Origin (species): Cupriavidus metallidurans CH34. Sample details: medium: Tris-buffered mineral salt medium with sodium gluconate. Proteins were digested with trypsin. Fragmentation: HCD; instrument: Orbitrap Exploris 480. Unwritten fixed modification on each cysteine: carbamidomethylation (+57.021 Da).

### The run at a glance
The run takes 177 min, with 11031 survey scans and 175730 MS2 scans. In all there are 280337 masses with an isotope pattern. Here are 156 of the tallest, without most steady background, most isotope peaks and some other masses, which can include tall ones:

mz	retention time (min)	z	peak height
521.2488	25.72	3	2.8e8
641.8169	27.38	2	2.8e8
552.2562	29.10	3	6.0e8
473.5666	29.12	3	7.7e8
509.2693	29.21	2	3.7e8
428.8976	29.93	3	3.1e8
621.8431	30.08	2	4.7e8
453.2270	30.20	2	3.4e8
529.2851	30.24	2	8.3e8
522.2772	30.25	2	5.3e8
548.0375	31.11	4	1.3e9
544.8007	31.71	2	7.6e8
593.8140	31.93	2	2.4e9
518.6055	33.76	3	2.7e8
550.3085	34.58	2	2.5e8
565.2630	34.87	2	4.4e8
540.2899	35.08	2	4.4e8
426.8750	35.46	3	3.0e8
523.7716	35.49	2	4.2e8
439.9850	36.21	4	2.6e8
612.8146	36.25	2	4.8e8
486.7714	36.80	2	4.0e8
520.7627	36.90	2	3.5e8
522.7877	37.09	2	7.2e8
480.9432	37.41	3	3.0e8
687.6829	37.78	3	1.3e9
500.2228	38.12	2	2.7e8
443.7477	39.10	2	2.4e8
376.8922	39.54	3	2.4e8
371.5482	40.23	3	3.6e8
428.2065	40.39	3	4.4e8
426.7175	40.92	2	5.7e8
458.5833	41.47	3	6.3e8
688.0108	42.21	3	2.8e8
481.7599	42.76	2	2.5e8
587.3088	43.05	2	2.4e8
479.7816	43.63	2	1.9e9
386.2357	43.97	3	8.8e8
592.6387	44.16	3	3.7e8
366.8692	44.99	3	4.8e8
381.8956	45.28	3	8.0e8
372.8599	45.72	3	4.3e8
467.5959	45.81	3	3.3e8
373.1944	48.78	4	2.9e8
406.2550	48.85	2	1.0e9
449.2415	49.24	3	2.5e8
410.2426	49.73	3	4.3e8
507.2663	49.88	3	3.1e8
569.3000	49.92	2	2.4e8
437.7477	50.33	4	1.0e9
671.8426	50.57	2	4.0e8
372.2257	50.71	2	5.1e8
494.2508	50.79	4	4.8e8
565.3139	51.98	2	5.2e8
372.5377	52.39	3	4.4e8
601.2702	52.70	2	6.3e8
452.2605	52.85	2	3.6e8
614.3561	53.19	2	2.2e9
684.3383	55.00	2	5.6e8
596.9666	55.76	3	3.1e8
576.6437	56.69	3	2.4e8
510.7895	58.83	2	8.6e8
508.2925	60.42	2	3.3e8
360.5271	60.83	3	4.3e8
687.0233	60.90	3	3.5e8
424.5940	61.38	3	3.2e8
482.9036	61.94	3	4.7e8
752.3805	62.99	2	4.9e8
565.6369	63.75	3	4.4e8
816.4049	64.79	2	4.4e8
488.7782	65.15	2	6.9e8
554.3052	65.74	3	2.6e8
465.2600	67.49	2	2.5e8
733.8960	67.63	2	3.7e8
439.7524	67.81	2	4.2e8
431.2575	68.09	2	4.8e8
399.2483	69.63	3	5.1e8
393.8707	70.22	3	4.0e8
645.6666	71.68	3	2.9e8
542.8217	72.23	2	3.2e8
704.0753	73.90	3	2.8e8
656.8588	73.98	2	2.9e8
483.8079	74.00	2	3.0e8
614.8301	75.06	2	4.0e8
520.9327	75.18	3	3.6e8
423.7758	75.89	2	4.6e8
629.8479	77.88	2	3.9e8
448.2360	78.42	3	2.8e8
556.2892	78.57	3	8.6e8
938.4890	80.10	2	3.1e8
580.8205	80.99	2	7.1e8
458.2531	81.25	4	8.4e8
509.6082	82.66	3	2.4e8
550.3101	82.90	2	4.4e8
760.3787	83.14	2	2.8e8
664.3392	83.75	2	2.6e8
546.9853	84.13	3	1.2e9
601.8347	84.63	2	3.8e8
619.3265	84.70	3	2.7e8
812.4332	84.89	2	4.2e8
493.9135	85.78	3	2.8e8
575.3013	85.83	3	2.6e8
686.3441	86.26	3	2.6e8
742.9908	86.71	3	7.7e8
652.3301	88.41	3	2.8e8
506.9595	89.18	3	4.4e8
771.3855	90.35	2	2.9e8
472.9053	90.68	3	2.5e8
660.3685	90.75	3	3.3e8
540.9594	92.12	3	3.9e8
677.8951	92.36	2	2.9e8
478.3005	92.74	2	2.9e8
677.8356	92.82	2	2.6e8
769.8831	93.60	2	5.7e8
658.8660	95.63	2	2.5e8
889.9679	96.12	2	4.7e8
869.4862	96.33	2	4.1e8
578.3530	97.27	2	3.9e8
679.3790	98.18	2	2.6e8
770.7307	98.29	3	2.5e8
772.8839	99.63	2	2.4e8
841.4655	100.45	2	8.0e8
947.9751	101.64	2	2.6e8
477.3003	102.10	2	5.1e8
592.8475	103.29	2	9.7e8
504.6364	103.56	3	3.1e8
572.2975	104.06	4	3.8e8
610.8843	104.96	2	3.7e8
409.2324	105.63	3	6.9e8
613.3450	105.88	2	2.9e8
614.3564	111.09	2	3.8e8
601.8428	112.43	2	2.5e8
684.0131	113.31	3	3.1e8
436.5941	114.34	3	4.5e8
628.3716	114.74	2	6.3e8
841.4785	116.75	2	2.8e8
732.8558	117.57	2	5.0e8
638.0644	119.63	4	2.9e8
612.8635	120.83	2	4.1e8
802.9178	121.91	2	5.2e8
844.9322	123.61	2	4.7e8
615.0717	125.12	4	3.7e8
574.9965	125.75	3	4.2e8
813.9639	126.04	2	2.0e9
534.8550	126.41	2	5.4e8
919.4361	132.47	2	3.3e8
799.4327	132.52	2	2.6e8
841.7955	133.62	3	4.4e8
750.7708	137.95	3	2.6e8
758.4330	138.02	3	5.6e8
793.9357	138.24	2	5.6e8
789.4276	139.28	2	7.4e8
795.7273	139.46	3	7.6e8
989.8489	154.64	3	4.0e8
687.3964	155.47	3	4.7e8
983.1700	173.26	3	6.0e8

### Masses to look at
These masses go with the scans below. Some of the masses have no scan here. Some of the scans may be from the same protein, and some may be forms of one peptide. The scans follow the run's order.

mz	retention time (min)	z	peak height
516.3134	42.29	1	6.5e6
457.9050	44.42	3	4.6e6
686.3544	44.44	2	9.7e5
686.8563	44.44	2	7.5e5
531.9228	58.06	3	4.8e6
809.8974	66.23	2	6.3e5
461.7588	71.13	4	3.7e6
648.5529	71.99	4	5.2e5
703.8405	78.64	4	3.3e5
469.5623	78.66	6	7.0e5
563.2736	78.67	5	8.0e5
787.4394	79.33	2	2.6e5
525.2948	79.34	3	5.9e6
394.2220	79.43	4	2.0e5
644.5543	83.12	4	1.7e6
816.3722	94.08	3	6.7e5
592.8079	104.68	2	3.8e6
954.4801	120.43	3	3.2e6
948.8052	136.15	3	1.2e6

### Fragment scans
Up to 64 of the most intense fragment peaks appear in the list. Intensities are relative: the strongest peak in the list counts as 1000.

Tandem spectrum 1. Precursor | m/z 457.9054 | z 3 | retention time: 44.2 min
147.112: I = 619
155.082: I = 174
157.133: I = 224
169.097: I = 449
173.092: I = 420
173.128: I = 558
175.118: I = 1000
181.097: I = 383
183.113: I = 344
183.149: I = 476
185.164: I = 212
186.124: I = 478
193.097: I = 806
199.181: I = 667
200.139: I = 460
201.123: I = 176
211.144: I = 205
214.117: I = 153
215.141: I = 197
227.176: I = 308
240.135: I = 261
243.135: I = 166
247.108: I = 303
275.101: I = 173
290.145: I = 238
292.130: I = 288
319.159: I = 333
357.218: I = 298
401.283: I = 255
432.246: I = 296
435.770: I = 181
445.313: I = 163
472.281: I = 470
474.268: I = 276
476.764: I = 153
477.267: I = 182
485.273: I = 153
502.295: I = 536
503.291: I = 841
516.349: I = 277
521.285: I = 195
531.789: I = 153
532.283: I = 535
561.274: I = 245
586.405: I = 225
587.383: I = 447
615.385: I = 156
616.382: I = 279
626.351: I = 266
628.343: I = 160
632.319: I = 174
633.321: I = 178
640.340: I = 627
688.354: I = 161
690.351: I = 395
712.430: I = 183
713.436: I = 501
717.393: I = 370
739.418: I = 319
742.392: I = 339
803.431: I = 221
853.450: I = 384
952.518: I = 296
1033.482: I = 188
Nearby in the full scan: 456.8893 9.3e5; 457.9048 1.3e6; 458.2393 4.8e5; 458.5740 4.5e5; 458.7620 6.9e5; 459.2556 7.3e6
Identified fragments: 147.112 [y_1 +K], 319.159 [y_3 +GD], 432.246 [y_4 +I], 503.291 [y_5 +A], 640.340 [y_6 +H], 739.418 [y_7 +V], 853.450 [y_8 +N], 952.518 [y_9 +V], 476.764 [y_9²⁺], 292.130 [b_3 +AGY], 485.273 [y_5-H2O], 243.135 [y_5-H2O²⁺], 531.789 [y_10-H2O²⁺], 532.283 [y_10-NH3²⁺], 477.267 [y_9²⁺ M+1]
Candidate sequences:
#1 AGYQVNVHAIGDK | 99%

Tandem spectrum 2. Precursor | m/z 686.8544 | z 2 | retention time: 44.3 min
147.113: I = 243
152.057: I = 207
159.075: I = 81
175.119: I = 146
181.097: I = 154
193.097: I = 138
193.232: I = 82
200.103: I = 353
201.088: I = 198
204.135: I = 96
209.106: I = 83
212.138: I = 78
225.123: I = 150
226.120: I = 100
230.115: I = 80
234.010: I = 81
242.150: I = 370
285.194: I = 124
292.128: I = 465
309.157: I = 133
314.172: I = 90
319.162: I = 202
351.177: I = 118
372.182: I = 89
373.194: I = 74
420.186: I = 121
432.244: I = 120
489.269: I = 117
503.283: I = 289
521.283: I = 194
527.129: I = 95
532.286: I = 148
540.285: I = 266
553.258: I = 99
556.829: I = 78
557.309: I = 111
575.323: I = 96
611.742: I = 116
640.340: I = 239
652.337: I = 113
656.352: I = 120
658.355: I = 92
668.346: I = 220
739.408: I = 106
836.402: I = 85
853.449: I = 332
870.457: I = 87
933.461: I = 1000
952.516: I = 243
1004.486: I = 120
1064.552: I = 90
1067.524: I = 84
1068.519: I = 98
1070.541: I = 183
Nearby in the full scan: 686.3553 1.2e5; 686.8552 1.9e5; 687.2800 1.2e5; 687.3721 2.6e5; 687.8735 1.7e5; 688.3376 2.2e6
Identified fragments: 147.113 [y_1 +K], 319.162 [y_3 +GD], 432.244 [y_4 +I], 503.283 [y_5 +A], 640.340 [y_6 +H], 739.408 [y_7 +V], 853.449 [y_8 +N], 952.516 [y_9 +V], 292.128 [b_3 +AGY], 420.186 [b_4 +Q], 532.286 [y_10-NH3²⁺], 242.150 [internal-AIG], 351.177 [internal-NVH]
Candidate sequences:
#1 AGYQVNVHAIGDK with an M+1 precursor | 99%

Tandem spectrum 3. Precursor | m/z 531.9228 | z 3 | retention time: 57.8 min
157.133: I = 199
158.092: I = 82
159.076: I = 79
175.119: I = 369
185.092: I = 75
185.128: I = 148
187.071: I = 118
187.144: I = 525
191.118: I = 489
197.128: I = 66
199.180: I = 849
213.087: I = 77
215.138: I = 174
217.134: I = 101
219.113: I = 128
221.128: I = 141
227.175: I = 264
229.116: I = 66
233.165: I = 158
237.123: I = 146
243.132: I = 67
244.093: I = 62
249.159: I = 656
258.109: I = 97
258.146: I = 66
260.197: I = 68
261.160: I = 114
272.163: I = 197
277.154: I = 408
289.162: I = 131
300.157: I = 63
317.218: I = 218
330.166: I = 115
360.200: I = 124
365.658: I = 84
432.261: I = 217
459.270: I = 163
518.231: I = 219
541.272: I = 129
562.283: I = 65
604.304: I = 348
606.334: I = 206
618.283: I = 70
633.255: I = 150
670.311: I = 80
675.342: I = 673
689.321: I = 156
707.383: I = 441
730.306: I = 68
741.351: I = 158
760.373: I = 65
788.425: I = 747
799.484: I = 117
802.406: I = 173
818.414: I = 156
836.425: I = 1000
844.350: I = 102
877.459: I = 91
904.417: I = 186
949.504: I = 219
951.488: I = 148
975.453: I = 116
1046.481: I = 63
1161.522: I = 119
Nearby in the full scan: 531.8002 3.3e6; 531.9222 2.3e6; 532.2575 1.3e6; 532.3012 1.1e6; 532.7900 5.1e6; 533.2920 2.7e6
Identified fragments: 541.272 [y_4], 670.311 [y_5 +E], 741.351 [y_6 +A], 904.417 [y_7 +Y], 975.453 [y_8 +A], 1046.481 [y_9 +A], 1161.522 [y_10 +D], 219.113 [b_2 +AF], 258.146 [y_2-H2O], 191.118 [a_2]
Candidate sequences:
#1 AFTLDAAYAEHQEK | 90%
Likely interfering peptide: IIETFVANR/2 at m/z 531.80, with 175.119 [y_1], 227.175 [b_2], 289.162 [y_2], 360.200 [y_3], 459.270 [y_4], 606.334 [y_5], 707.383 [y_6], 836.425 [y_7], 949.504 [y_8]

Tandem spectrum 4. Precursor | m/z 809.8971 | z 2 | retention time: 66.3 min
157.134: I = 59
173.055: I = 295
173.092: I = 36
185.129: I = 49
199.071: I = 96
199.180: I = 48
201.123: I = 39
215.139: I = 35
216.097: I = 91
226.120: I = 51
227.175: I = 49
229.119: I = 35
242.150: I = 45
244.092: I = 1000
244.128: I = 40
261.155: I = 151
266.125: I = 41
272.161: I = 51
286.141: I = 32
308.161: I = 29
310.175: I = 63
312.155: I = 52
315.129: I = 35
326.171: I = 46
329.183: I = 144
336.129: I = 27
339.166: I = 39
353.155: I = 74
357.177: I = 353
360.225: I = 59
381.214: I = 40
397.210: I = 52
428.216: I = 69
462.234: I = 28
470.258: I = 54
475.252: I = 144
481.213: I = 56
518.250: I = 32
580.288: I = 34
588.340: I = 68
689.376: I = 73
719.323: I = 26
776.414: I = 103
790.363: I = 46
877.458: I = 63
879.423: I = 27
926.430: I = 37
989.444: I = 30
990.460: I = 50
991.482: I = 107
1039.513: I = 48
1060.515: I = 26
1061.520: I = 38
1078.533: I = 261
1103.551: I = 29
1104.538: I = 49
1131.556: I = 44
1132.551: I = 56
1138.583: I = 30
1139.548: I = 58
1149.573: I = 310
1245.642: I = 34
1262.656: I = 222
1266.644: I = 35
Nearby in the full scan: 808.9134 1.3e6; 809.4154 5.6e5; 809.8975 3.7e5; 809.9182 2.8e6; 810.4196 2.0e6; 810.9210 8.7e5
Identified fragments: 310.175 [y_2 +YK], 381.214 [y_3 +A], 926.430 [y_8], 1039.513 [y_9 +L], 1138.583 [y_10 +V], 1266.644 [y_11 +Q], 216.097 [b_2 +TN], 353.155 [b_3 +H], 481.213 [b_4 +Q], 580.288 [b_5 +V], 879.423 [b_8 +LDA], 199.071 [b_2-NH3], 336.129 [b_3-NH3]
Candidate sequences:
#1 TNHQVLDAMEVAYK | 90%

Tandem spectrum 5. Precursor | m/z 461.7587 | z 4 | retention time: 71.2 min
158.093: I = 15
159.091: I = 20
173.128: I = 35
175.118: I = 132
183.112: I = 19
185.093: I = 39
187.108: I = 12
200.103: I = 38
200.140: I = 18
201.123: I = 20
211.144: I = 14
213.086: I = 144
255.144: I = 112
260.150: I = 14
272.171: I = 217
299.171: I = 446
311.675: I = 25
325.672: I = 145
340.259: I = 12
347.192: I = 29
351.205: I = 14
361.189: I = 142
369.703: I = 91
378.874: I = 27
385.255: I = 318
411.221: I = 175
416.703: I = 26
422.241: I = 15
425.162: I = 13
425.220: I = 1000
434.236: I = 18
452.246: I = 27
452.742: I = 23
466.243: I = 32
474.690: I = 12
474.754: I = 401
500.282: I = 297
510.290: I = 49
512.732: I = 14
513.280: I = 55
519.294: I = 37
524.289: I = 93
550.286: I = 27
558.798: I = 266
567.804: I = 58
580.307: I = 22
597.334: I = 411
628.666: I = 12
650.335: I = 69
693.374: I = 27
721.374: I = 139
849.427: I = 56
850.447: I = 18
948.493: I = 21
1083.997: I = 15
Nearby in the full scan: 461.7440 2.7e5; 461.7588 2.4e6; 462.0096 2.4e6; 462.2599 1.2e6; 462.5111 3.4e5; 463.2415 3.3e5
Identified fragments: 175.118 [y_1 +R], 272.171 [y_2 +P], 385.255 [y_3 +I], 500.282 [y_4 +D], 597.334 [y_5 +P], 299.171 [y_5²⁺], 513.280 [b_4], 650.335 [b_5 +H], 325.672 [b_5²⁺], 721.374 [b_6 +A], 361.189 [b_6²⁺], 849.427 [b_7 +Q], 425.220 [b_7²⁺], 948.493 [b_8 +V], 474.754 [b_8²⁺], 524.289 [b_9²⁺ +V], 567.804 [b_10²⁺ +S], 378.874 [b_10³⁺], 158.093 [y_1-NH3], 255.144 [y_2-NH3], 580.307 [y_5-NH3], 416.703 [b_7-NH3²⁺], 466.243 [b_8-NH3²⁺], 558.798 [b_10-H2O²⁺], 693.374 [a_6], 173.128 [internal-SL-CO], 183.112 [internal-SL-H2O], 185.093 [internal-PD-CO], 187.108 [internal-VS], 200.103 [internal-AQ], 201.123 [internal-SL], 211.144 [internal-LP], 213.086 [internal-PD]
Candidate sequences:
#1 NRIEHAQVVSLPDIPR | 99%

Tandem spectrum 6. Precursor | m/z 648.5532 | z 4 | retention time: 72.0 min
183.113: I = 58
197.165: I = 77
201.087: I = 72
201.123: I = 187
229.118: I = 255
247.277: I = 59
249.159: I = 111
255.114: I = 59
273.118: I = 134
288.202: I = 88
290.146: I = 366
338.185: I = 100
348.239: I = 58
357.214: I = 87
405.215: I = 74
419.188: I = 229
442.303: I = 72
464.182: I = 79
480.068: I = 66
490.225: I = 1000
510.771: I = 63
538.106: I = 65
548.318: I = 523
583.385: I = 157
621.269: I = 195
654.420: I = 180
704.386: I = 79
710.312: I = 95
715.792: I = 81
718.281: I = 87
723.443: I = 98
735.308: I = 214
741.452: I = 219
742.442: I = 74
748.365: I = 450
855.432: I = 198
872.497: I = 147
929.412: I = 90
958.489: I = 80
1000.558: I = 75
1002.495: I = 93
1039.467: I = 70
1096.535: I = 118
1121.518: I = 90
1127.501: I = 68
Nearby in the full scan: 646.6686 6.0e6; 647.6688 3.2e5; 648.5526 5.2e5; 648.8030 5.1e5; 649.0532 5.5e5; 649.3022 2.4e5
Identified fragments: 290.146 [y_2 +DR], 419.188 [y_3 +E], 490.225 [y_4 +A], 621.269 [y_5 +M], 735.308 [y_6 +N], 357.214 [b_3 +KLD], 583.385 [b_5 +LI], 654.420 [b_6 +A], 741.452 [b_7 +S], 872.497 [b_8 +M], 1000.558 [b_9 +Q], 855.432 [b_16²⁺], 273.118 [y_2-NH3], 718.281 [y_6-NH3], 723.443 [b_7-H2O], 201.087 [internal-AE], 201.123 [internal-LD-CO], 229.118 [internal-LD]
Candidate sequences:
#1 KLDLIASMQPTHATSDM[Oxidation]NMAEDR | 99%

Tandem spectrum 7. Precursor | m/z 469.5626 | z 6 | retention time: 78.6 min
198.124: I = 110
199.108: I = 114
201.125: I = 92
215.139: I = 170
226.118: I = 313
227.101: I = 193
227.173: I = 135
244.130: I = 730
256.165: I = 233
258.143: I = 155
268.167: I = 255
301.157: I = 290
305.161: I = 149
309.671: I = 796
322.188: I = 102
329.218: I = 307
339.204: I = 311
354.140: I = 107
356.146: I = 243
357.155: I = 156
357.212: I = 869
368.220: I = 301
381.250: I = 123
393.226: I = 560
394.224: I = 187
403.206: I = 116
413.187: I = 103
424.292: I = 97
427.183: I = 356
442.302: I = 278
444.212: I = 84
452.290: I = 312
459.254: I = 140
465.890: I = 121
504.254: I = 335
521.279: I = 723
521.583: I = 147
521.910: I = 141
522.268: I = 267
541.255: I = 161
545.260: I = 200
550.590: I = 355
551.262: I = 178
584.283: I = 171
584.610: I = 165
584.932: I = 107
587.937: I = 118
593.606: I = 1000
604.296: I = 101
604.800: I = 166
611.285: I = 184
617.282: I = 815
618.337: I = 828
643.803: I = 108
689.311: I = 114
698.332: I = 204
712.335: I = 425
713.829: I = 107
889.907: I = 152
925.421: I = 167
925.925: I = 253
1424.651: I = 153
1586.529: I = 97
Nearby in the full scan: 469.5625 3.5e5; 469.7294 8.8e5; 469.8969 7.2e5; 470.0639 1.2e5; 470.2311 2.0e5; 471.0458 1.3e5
Identified fragments: 322.188 [y_2 +FR], 393.226 [y_3 +A], 521.279 [y_4 +Q], 618.337 [y_5 +P], 309.671 [y_5²⁺], 354.140 [b_3 +TDH], 643.803 [b_11²⁺], 712.335 [b_12²⁺ +H], 550.590 [b_14³⁺ +PE], 889.907 [b_15²⁺ +E], 593.606 [b_15³⁺], 925.421 [b_16²⁺ +A], 617.282 [b_16³⁺], 305.161 [y_2-NH3], 504.254 [y_4-NH3], 301.157 [y_5-NH3²⁺], 198.124 [internal-PQ-CO], 199.108 [internal-PE-CO], 215.139 [internal-TL], 226.118 [internal-PQ], 227.101 [internal-PE], 339.204 [internal-LPQ], 356.146 [internal-PEE], 427.183 [internal-PEEA], 925.925 [b_16²⁺ M+1]
Candidate sequences:
#1 TDHEGRPIHGWHPEEAMTLPQAFR | 90%

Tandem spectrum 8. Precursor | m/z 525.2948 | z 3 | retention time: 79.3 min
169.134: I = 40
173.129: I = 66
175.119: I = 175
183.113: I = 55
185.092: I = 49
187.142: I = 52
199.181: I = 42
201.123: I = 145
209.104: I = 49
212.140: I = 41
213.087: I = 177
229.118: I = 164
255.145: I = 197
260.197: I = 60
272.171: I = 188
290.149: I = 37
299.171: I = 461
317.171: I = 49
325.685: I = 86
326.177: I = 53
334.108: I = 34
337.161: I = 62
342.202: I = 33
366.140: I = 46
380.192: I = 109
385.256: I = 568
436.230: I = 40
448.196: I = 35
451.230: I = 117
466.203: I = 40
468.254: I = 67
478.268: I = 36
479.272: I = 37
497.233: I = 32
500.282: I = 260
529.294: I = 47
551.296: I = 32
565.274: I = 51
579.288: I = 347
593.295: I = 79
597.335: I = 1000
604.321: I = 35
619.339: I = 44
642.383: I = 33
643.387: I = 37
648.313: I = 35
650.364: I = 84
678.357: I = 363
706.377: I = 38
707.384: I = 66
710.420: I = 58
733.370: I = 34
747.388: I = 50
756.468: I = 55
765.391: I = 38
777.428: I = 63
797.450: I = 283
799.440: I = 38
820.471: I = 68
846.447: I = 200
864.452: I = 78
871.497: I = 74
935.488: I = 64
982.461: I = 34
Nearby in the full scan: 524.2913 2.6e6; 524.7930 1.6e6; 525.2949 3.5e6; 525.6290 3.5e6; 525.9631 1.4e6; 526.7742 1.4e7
Compared with scan 5, this peptide measures about 270.14 Da lighter. Shared peaks include scan 5's y_1, y_2, y_3, y_4, y_5 and y_5²⁺. Moved by the same mass, divided by the ion's charge: that scan's b_5 to 380.192 (b_3 here), b_6 to 451.230 (b_4 here), b_7 to 579.288 (b_5 here), b_7²⁺ to 290.149 (b_5²⁺ here), b_8 to 678.357 (b_6 here).
Identified fragments: 175.119 [y_1 +R], 272.171 [y_2 +P], 385.256 [y_3 +I], 500.282 [y_4 +D], 597.335 [y_5 +P], 299.171 [y_5²⁺], 710.420 [y_6 +L], 797.450 [y_7 +S], 380.192 [b_3 +IEH], 451.230 [b_4 +A], 579.288 [b_5 +Q], 290.149 [b_5²⁺], 678.357 [b_6 +V], 777.428 [b_7 +V], 864.452 [b_8 +S], 255.145 [y_2-NH3], 846.447 [b_8-H2O], 551.296 [a_5], 650.364 [a_6], 173.129 [internal-SL-CO], 183.113 [internal-SL-H2O], 185.092 [internal-PD-CO], 201.123 [internal-SL], 209.104 [internal-HA], 213.087 [internal-PD], 337.161 [internal-HAQ], 436.230 [internal-HAQV], 466.203 [internal-EHAQ]
Candidate sequences:
#1 IEHAQVVSLPDIPR | 99%
Likely interfering peptide: IDLIDAM[Oxidation]IK/2 at m/z 524.29, with 229.118 [b_2], 260.197 [y_2], 342.202 [b_3], 478.268 [y_4], 593.295 [y_5], 706.377 [y_6]

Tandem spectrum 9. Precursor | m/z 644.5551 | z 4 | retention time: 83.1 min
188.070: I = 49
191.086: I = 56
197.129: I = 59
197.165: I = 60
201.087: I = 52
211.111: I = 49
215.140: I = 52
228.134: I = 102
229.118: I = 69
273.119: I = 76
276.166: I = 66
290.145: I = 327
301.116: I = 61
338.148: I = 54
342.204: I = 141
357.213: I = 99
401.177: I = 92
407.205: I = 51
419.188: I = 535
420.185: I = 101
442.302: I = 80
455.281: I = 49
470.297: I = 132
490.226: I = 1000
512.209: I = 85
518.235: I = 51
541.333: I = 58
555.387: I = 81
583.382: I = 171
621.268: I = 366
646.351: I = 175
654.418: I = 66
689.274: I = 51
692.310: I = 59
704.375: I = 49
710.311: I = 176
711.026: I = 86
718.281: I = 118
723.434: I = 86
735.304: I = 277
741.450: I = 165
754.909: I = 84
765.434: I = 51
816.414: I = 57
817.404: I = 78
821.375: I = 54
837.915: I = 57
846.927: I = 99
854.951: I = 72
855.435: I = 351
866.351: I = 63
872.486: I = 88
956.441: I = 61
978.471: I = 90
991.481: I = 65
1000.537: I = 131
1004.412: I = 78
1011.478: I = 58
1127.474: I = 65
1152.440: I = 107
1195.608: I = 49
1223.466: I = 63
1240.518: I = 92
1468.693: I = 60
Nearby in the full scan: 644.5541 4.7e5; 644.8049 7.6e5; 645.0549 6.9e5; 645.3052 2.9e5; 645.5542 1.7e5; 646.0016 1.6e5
Against scan 6, this peptide measures about 15.99 Da lighter. Shared peaks include scan 6's b_8, b_9, b_16²⁺, y_2, y_3, y_4, y_5 and y_6.
Identified fragments: 290.145 [y_2 +DR], 419.188 [y_3 +E], 490.226 [y_4 +A], 621.268 [y_5 +M], 735.304 [y_6 +N], 866.351 [y_7 +M], 689.274 [y_12²⁺], 357.213 [b_3 +KLD], 470.297 [b_4 +L], 583.382 [b_5 +I], 654.418 [b_6 +A], 741.450 [b_7 +S], 872.486 [b_8 +M], 1000.537 [b_9 +Q], 855.435 [b_16²⁺], 273.119 [y_2-NH3], 401.177 [y_3-H2O], 718.281 [y_6-NH3], 1152.440 [y_10-NH3], 1223.466 [y_11-NH3], 723.434 [b_7-H2O], 846.927 [b_16-NH3²⁺], 442.302 [a_4], 555.387 [a_5], 201.087 [internal-AE], 229.118 [internal-LD], 342.204 [internal-LDL], 407.205 [internal-PTHA]
Candidate sequences:
#1 KLDLIASMQPTHATSDMNMAEDR | 99%

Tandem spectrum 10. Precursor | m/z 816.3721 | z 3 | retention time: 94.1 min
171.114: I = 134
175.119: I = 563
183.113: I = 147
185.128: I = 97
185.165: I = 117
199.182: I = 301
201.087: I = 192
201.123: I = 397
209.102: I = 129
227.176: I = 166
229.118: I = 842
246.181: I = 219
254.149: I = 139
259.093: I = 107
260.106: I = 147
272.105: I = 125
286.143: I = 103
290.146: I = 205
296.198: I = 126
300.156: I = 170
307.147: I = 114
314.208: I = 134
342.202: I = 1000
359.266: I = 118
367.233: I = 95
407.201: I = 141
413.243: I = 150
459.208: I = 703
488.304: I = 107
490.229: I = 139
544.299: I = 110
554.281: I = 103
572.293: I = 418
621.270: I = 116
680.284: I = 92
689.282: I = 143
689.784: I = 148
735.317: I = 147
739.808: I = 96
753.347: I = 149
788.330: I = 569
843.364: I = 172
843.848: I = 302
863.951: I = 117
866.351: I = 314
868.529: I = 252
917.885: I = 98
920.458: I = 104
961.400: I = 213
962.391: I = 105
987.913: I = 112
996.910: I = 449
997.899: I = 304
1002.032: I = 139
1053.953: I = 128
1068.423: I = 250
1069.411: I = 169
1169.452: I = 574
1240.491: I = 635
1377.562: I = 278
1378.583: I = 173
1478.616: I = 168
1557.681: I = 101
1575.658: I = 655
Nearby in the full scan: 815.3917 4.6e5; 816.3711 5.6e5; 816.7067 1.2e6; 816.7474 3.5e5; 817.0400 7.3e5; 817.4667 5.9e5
Against scan 9, this peptide measures about 128.10 Da lighter. Shared peaks include scan 9's y_2, y_4, y_5, y_6, y_7 and y_12²⁺. Shifted by that mass: that scan's b_3 to 229.118 (b_2 here), b_4 to 342.202 (b_3 here).
Identified fragments: 175.119 [y_1 +R], 290.146 [y_2 +D], 490.229 [y_4 +AE], 621.270 [y_5 +M], 735.317 [y_6 +N], 866.351 [y_7 +M], 1068.423 [y_9 +SD], 1169.452 [y_10 +T], 1240.491 [y_11 +A], 1377.562 [y_12 +H], 689.282 [y_12²⁺], 1478.616 [y_13 +T], 739.808 [y_13²⁺], 1575.658 [y_14 +P], 788.330 [y_14²⁺], 917.885 [y_16²⁺ +MQ], 961.400 [y_17²⁺ +S], 996.910 [y_18²⁺ +A], 229.118 [b_2 +LD], 342.202 [b_3 +L], 680.284 [y_12-H2O²⁺], 843.364 [y_15-H2O²⁺], 843.848 [y_15-NH3²⁺], 987.913 [y_18-H2O²⁺], 201.123 [a_2], 314.208 [a_3], 185.128 [internal-IA], 199.182 [internal-LI-CO], 201.087 [internal-AE], 209.102 [internal-HA], 227.176 [internal-LI], 260.106 [internal-MQ], 413.243 [internal-DLIA], 689.784 [y_12²⁺ M+1]
Candidate sequences:
#1 LDLIASMQPTHATSDMNMAEDR | 99%

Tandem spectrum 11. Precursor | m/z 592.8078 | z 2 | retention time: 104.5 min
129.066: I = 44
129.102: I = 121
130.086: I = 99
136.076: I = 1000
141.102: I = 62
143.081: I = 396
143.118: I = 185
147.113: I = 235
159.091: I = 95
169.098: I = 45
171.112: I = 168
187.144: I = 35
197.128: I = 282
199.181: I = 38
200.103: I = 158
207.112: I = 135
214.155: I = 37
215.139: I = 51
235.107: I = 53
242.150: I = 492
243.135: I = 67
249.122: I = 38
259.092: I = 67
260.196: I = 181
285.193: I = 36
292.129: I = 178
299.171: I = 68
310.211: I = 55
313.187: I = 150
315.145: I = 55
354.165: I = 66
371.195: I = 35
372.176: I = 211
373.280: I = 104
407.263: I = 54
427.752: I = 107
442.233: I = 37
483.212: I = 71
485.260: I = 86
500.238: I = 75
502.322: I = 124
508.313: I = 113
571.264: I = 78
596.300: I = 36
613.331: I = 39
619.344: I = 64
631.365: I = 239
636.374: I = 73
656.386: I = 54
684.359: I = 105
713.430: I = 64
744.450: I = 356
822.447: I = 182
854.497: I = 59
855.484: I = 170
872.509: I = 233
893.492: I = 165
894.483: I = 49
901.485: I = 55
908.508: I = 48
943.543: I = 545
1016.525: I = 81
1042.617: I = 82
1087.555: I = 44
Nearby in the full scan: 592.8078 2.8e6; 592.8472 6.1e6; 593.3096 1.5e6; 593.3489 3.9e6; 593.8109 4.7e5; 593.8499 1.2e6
Identified fragments: 147.113 [y_1 +K], 260.196 [y_2 +L], 407.263 [y_3 +F], 508.313 [y_4 +T], 636.374 [y_5 +Q], 822.447 [y_6 +W], 893.492 [y_7 +A], 129.066 [b_2 +GA], 292.129 [b_3 +Y], 129.102 [y_1-H2O], 130.086 [y_1-NH3], 619.344 [y_5-NH3], 136.076 [imm Y], 159.091 [imm W]
Candidate sequences:
#1 GAYAWQTFLK | 99%
Likely interfering peptide: AAVAQIEELLK/2 at m/z 592.85, with 143.081 [b_2], 242.150 [b_3], 313.187 [b_4], 373.280 [y_3], 502.322 [y_4], 631.365 [y_5], 744.450 [y_6], 872.509 [y_7], 943.543 [y_8], 1042.617 [y_9]

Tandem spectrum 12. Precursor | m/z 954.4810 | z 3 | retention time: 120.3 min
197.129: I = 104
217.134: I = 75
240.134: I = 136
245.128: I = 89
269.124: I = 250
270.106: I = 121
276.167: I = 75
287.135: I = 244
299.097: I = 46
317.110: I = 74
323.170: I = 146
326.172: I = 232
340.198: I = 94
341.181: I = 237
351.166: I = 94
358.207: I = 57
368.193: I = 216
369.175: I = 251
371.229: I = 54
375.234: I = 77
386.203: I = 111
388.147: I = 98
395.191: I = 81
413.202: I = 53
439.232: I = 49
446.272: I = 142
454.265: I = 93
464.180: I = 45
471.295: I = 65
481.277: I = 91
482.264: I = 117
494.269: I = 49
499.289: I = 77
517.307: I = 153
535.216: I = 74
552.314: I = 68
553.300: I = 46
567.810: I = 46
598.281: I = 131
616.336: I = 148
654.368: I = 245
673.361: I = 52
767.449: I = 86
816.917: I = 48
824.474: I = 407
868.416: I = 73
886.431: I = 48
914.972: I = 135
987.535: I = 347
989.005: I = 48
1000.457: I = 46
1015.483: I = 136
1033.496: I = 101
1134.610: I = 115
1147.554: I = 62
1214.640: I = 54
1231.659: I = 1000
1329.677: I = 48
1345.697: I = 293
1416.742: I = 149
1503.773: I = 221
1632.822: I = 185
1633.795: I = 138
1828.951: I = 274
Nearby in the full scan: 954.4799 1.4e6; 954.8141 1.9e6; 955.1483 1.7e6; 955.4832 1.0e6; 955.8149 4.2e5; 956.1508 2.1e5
Identified fragments: 276.167 [y_2 +TR], 375.234 [y_3 +V], 446.272 [y_4 +A], 517.307 [y_5 +A], 654.368 [y_6 +H], 767.449 [y_7 +L], 824.474 [y_8 +G], 987.535 [y_9 +Y], 494.269 [y_9²⁺], 1134.610 [y_10 +F], 567.810 [y_10²⁺], 1231.659 [y_11 +P], 616.336 [y_11²⁺], 1345.697 [y_12 +N], 673.361 [y_12²⁺], 1416.742 [y_13 +A], 1503.773 [y_14 +S], 1632.822 [y_15 +E], 816.917 [y_15²⁺], 1828.951 [y_17 +PV], 914.972 [y_17²⁺], 287.135 [b_3 +QGT], 386.203 [b_4 +V], 499.289 [b_5 +I], 886.431 [b_10], 1033.496 [b_11 +F], 358.207 [y_3-NH3], 1214.640 [y_11-NH3], 1329.677 [y_26-H2O²⁺], 269.124 [b_3-H2O], 270.106 [b_3-NH3], 368.193 [b_4-H2O], 369.175 [b_4-NH3], 481.277 [b_5-H2O], 482.264 [b_5-NH3], 552.314 [b_6-H2O], 553.300 [b_6-NH3], 868.416 [b_10-H2O], 1015.483 [b_11-H2O], 471.295 [a_5], 197.129 [internal-PV], 217.134 [internal-FP-CO], 245.128 [internal-FP], 317.110 [internal-GGSD], 326.172 [internal-PVE], 371.229 [internal-GTVI], 413.202 [internal-PVES], 598.281 [internal-PVESAN]
Candidate sequences:
#1 QGTVIAGGSDFPVESANPFYGLHAAVTR | 99%

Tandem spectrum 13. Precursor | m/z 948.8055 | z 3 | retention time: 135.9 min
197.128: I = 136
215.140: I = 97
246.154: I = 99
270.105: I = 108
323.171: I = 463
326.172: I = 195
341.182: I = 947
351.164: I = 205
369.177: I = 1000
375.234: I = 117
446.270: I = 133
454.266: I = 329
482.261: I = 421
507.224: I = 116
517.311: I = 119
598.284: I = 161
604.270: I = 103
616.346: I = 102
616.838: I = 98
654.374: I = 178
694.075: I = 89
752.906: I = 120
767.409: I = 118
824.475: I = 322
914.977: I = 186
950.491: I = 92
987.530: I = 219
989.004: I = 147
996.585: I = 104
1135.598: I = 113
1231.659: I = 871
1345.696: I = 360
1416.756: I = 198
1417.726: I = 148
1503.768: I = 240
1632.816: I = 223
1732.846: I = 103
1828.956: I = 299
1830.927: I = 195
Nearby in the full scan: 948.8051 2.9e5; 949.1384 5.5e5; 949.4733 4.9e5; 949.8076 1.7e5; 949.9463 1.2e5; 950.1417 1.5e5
Relative to scan 12, this peptide measures about 17.03 Da lighter. Recurring here: that scan's y_9, y_11, y_12, y_13, y_14, y_15, y_17 and y_17²⁺. Shifted by that mass: that scan's b_3 to 270.105, b_4 to 369.177, b_5 to 482.261.
Identified fragments: 375.234 [y_3 +VTR], 446.270 [y_4 +A], 517.311 [y_5 +A], 654.374 [y_6 +H], 824.475 [y_8 +GL], 987.530 [y_9 +Y], 1231.659 [y_11 +PF], 1345.696 [y_12 +N], 1416.756 [y_13 +A], 1503.768 [y_14 +S], 1632.816 [y_15 +E], 1828.956 [y_17 +PV], 914.977 [y_17²⁺], 270.105 [b_3 +[Gln->pyro-Glu]-QGT], 369.177 [b_4 +V], 482.261 [b_5 +I], 351.164 [b_4-H2O], 341.182 [a_4], 454.266 [a_5], 197.128 [internal-PV], 326.172 [internal-PVE], 598.284 [internal-PVESAN]
Candidate sequences:
#1 [Gln->pyro-Glu]-QGTVIAGGSDFPVESANPFYGLHAAVTR | 99%

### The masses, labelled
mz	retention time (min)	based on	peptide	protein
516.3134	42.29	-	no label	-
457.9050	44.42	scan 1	AGYQVNVHAIGDK	Metal-dependent amidohydrolase with the TIM-barrel fold (Q1LEB1)
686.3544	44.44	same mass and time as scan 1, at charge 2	AGYQVNVHAIGDK	Metal-dependent amidohydrolase with the TIM-barrel fold (Q1LEB1)
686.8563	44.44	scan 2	AGYQVNVHAIGDK with an M+1 precursor	Metal-dependent amidohydrolase with the TIM-barrel fold (Q1LEB1)
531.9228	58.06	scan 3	AFTLDAAYAEHQEK	Metal-dependent amidohydrolase with the TIM-barrel fold (Q1LEB1)
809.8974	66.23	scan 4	TNHQVLDAMEVAYK	Metal-dependent amidohydrolase with the TIM-barrel fold (Q1LEB1)
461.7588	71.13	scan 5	NRIEHAQVVSLPDIPR	Metal-dependent amidohydrolase with the TIM-barrel fold (Q1LEB1)
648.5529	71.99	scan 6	KLDLIASMQPTHATSDM[Oxidation]NMAEDR	Metal-dependent amidohydrolase with the TIM-barrel fold (Q1LEB1)
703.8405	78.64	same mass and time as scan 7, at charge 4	TDHEGRPIHGWHPEEAMTLPQAFR	Metal-dependent amidohydrolase with the TIM-barrel fold (Q1LEB1)
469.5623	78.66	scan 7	TDHEGRPIHGWHPEEAMTLPQAFR	Metal-dependent amidohydrolase with the TIM-barrel fold (Q1LEB1)
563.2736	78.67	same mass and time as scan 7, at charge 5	TDHEGRPIHGWHPEEAMTLPQAFR	Metal-dependent amidohydrolase with the TIM-barrel fold (Q1LEB1)
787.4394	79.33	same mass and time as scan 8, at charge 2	IEHAQVVSLPDIPR	Metal-dependent amidohydrolase with the TIM-barrel fold (Q1LEB1)
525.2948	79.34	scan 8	IEHAQVVSLPDIPR	Metal-dependent amidohydrolase with the TIM-barrel fold (Q1LEB1)
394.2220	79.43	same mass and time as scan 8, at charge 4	IEHAQVVSLPDIPR	Metal-dependent amidohydrolase with the TIM-barrel fold (Q1LEB1)
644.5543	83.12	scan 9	KLDLIASMQPTHATSDMNMAEDR	Metal-dependent amidohydrolase with the TIM-barrel fold (Q1LEB1)
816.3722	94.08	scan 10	LDLIASMQPTHATSDMNMAEDR	Metal-dependent amidohydrolase with the TIM-barrel fold (Q1LEB1)
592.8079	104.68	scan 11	GAYAWQTFLK	Metal-dependent amidohydrolase with the TIM-barrel fold (Q1LEB1)
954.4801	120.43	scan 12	QGTVIAGGSDFPVESANPFYGLHAAVTR	Metal-dependent amidohydrolase with the TIM-barrel fold (Q1LEB1)
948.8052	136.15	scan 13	[Gln->pyro-Glu]-QGTVIAGGSDFPVESANPFYGLHAAVTR	Metal-dependent amidohydrolase with the TIM-barrel fold (Q1LEB1)

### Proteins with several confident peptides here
- Scans 1, 2, 3, 4, 5, 6, 7, 8, 9, 10, 11, 12 and 13: 10 peptides of Metal-dependent amidohydrolase with the TIM-barrel fold (Rmet_4653, Q1LEB1). These scans cover residues 349-375, 384-399, 402-424 and 432-507 of its 560 residues.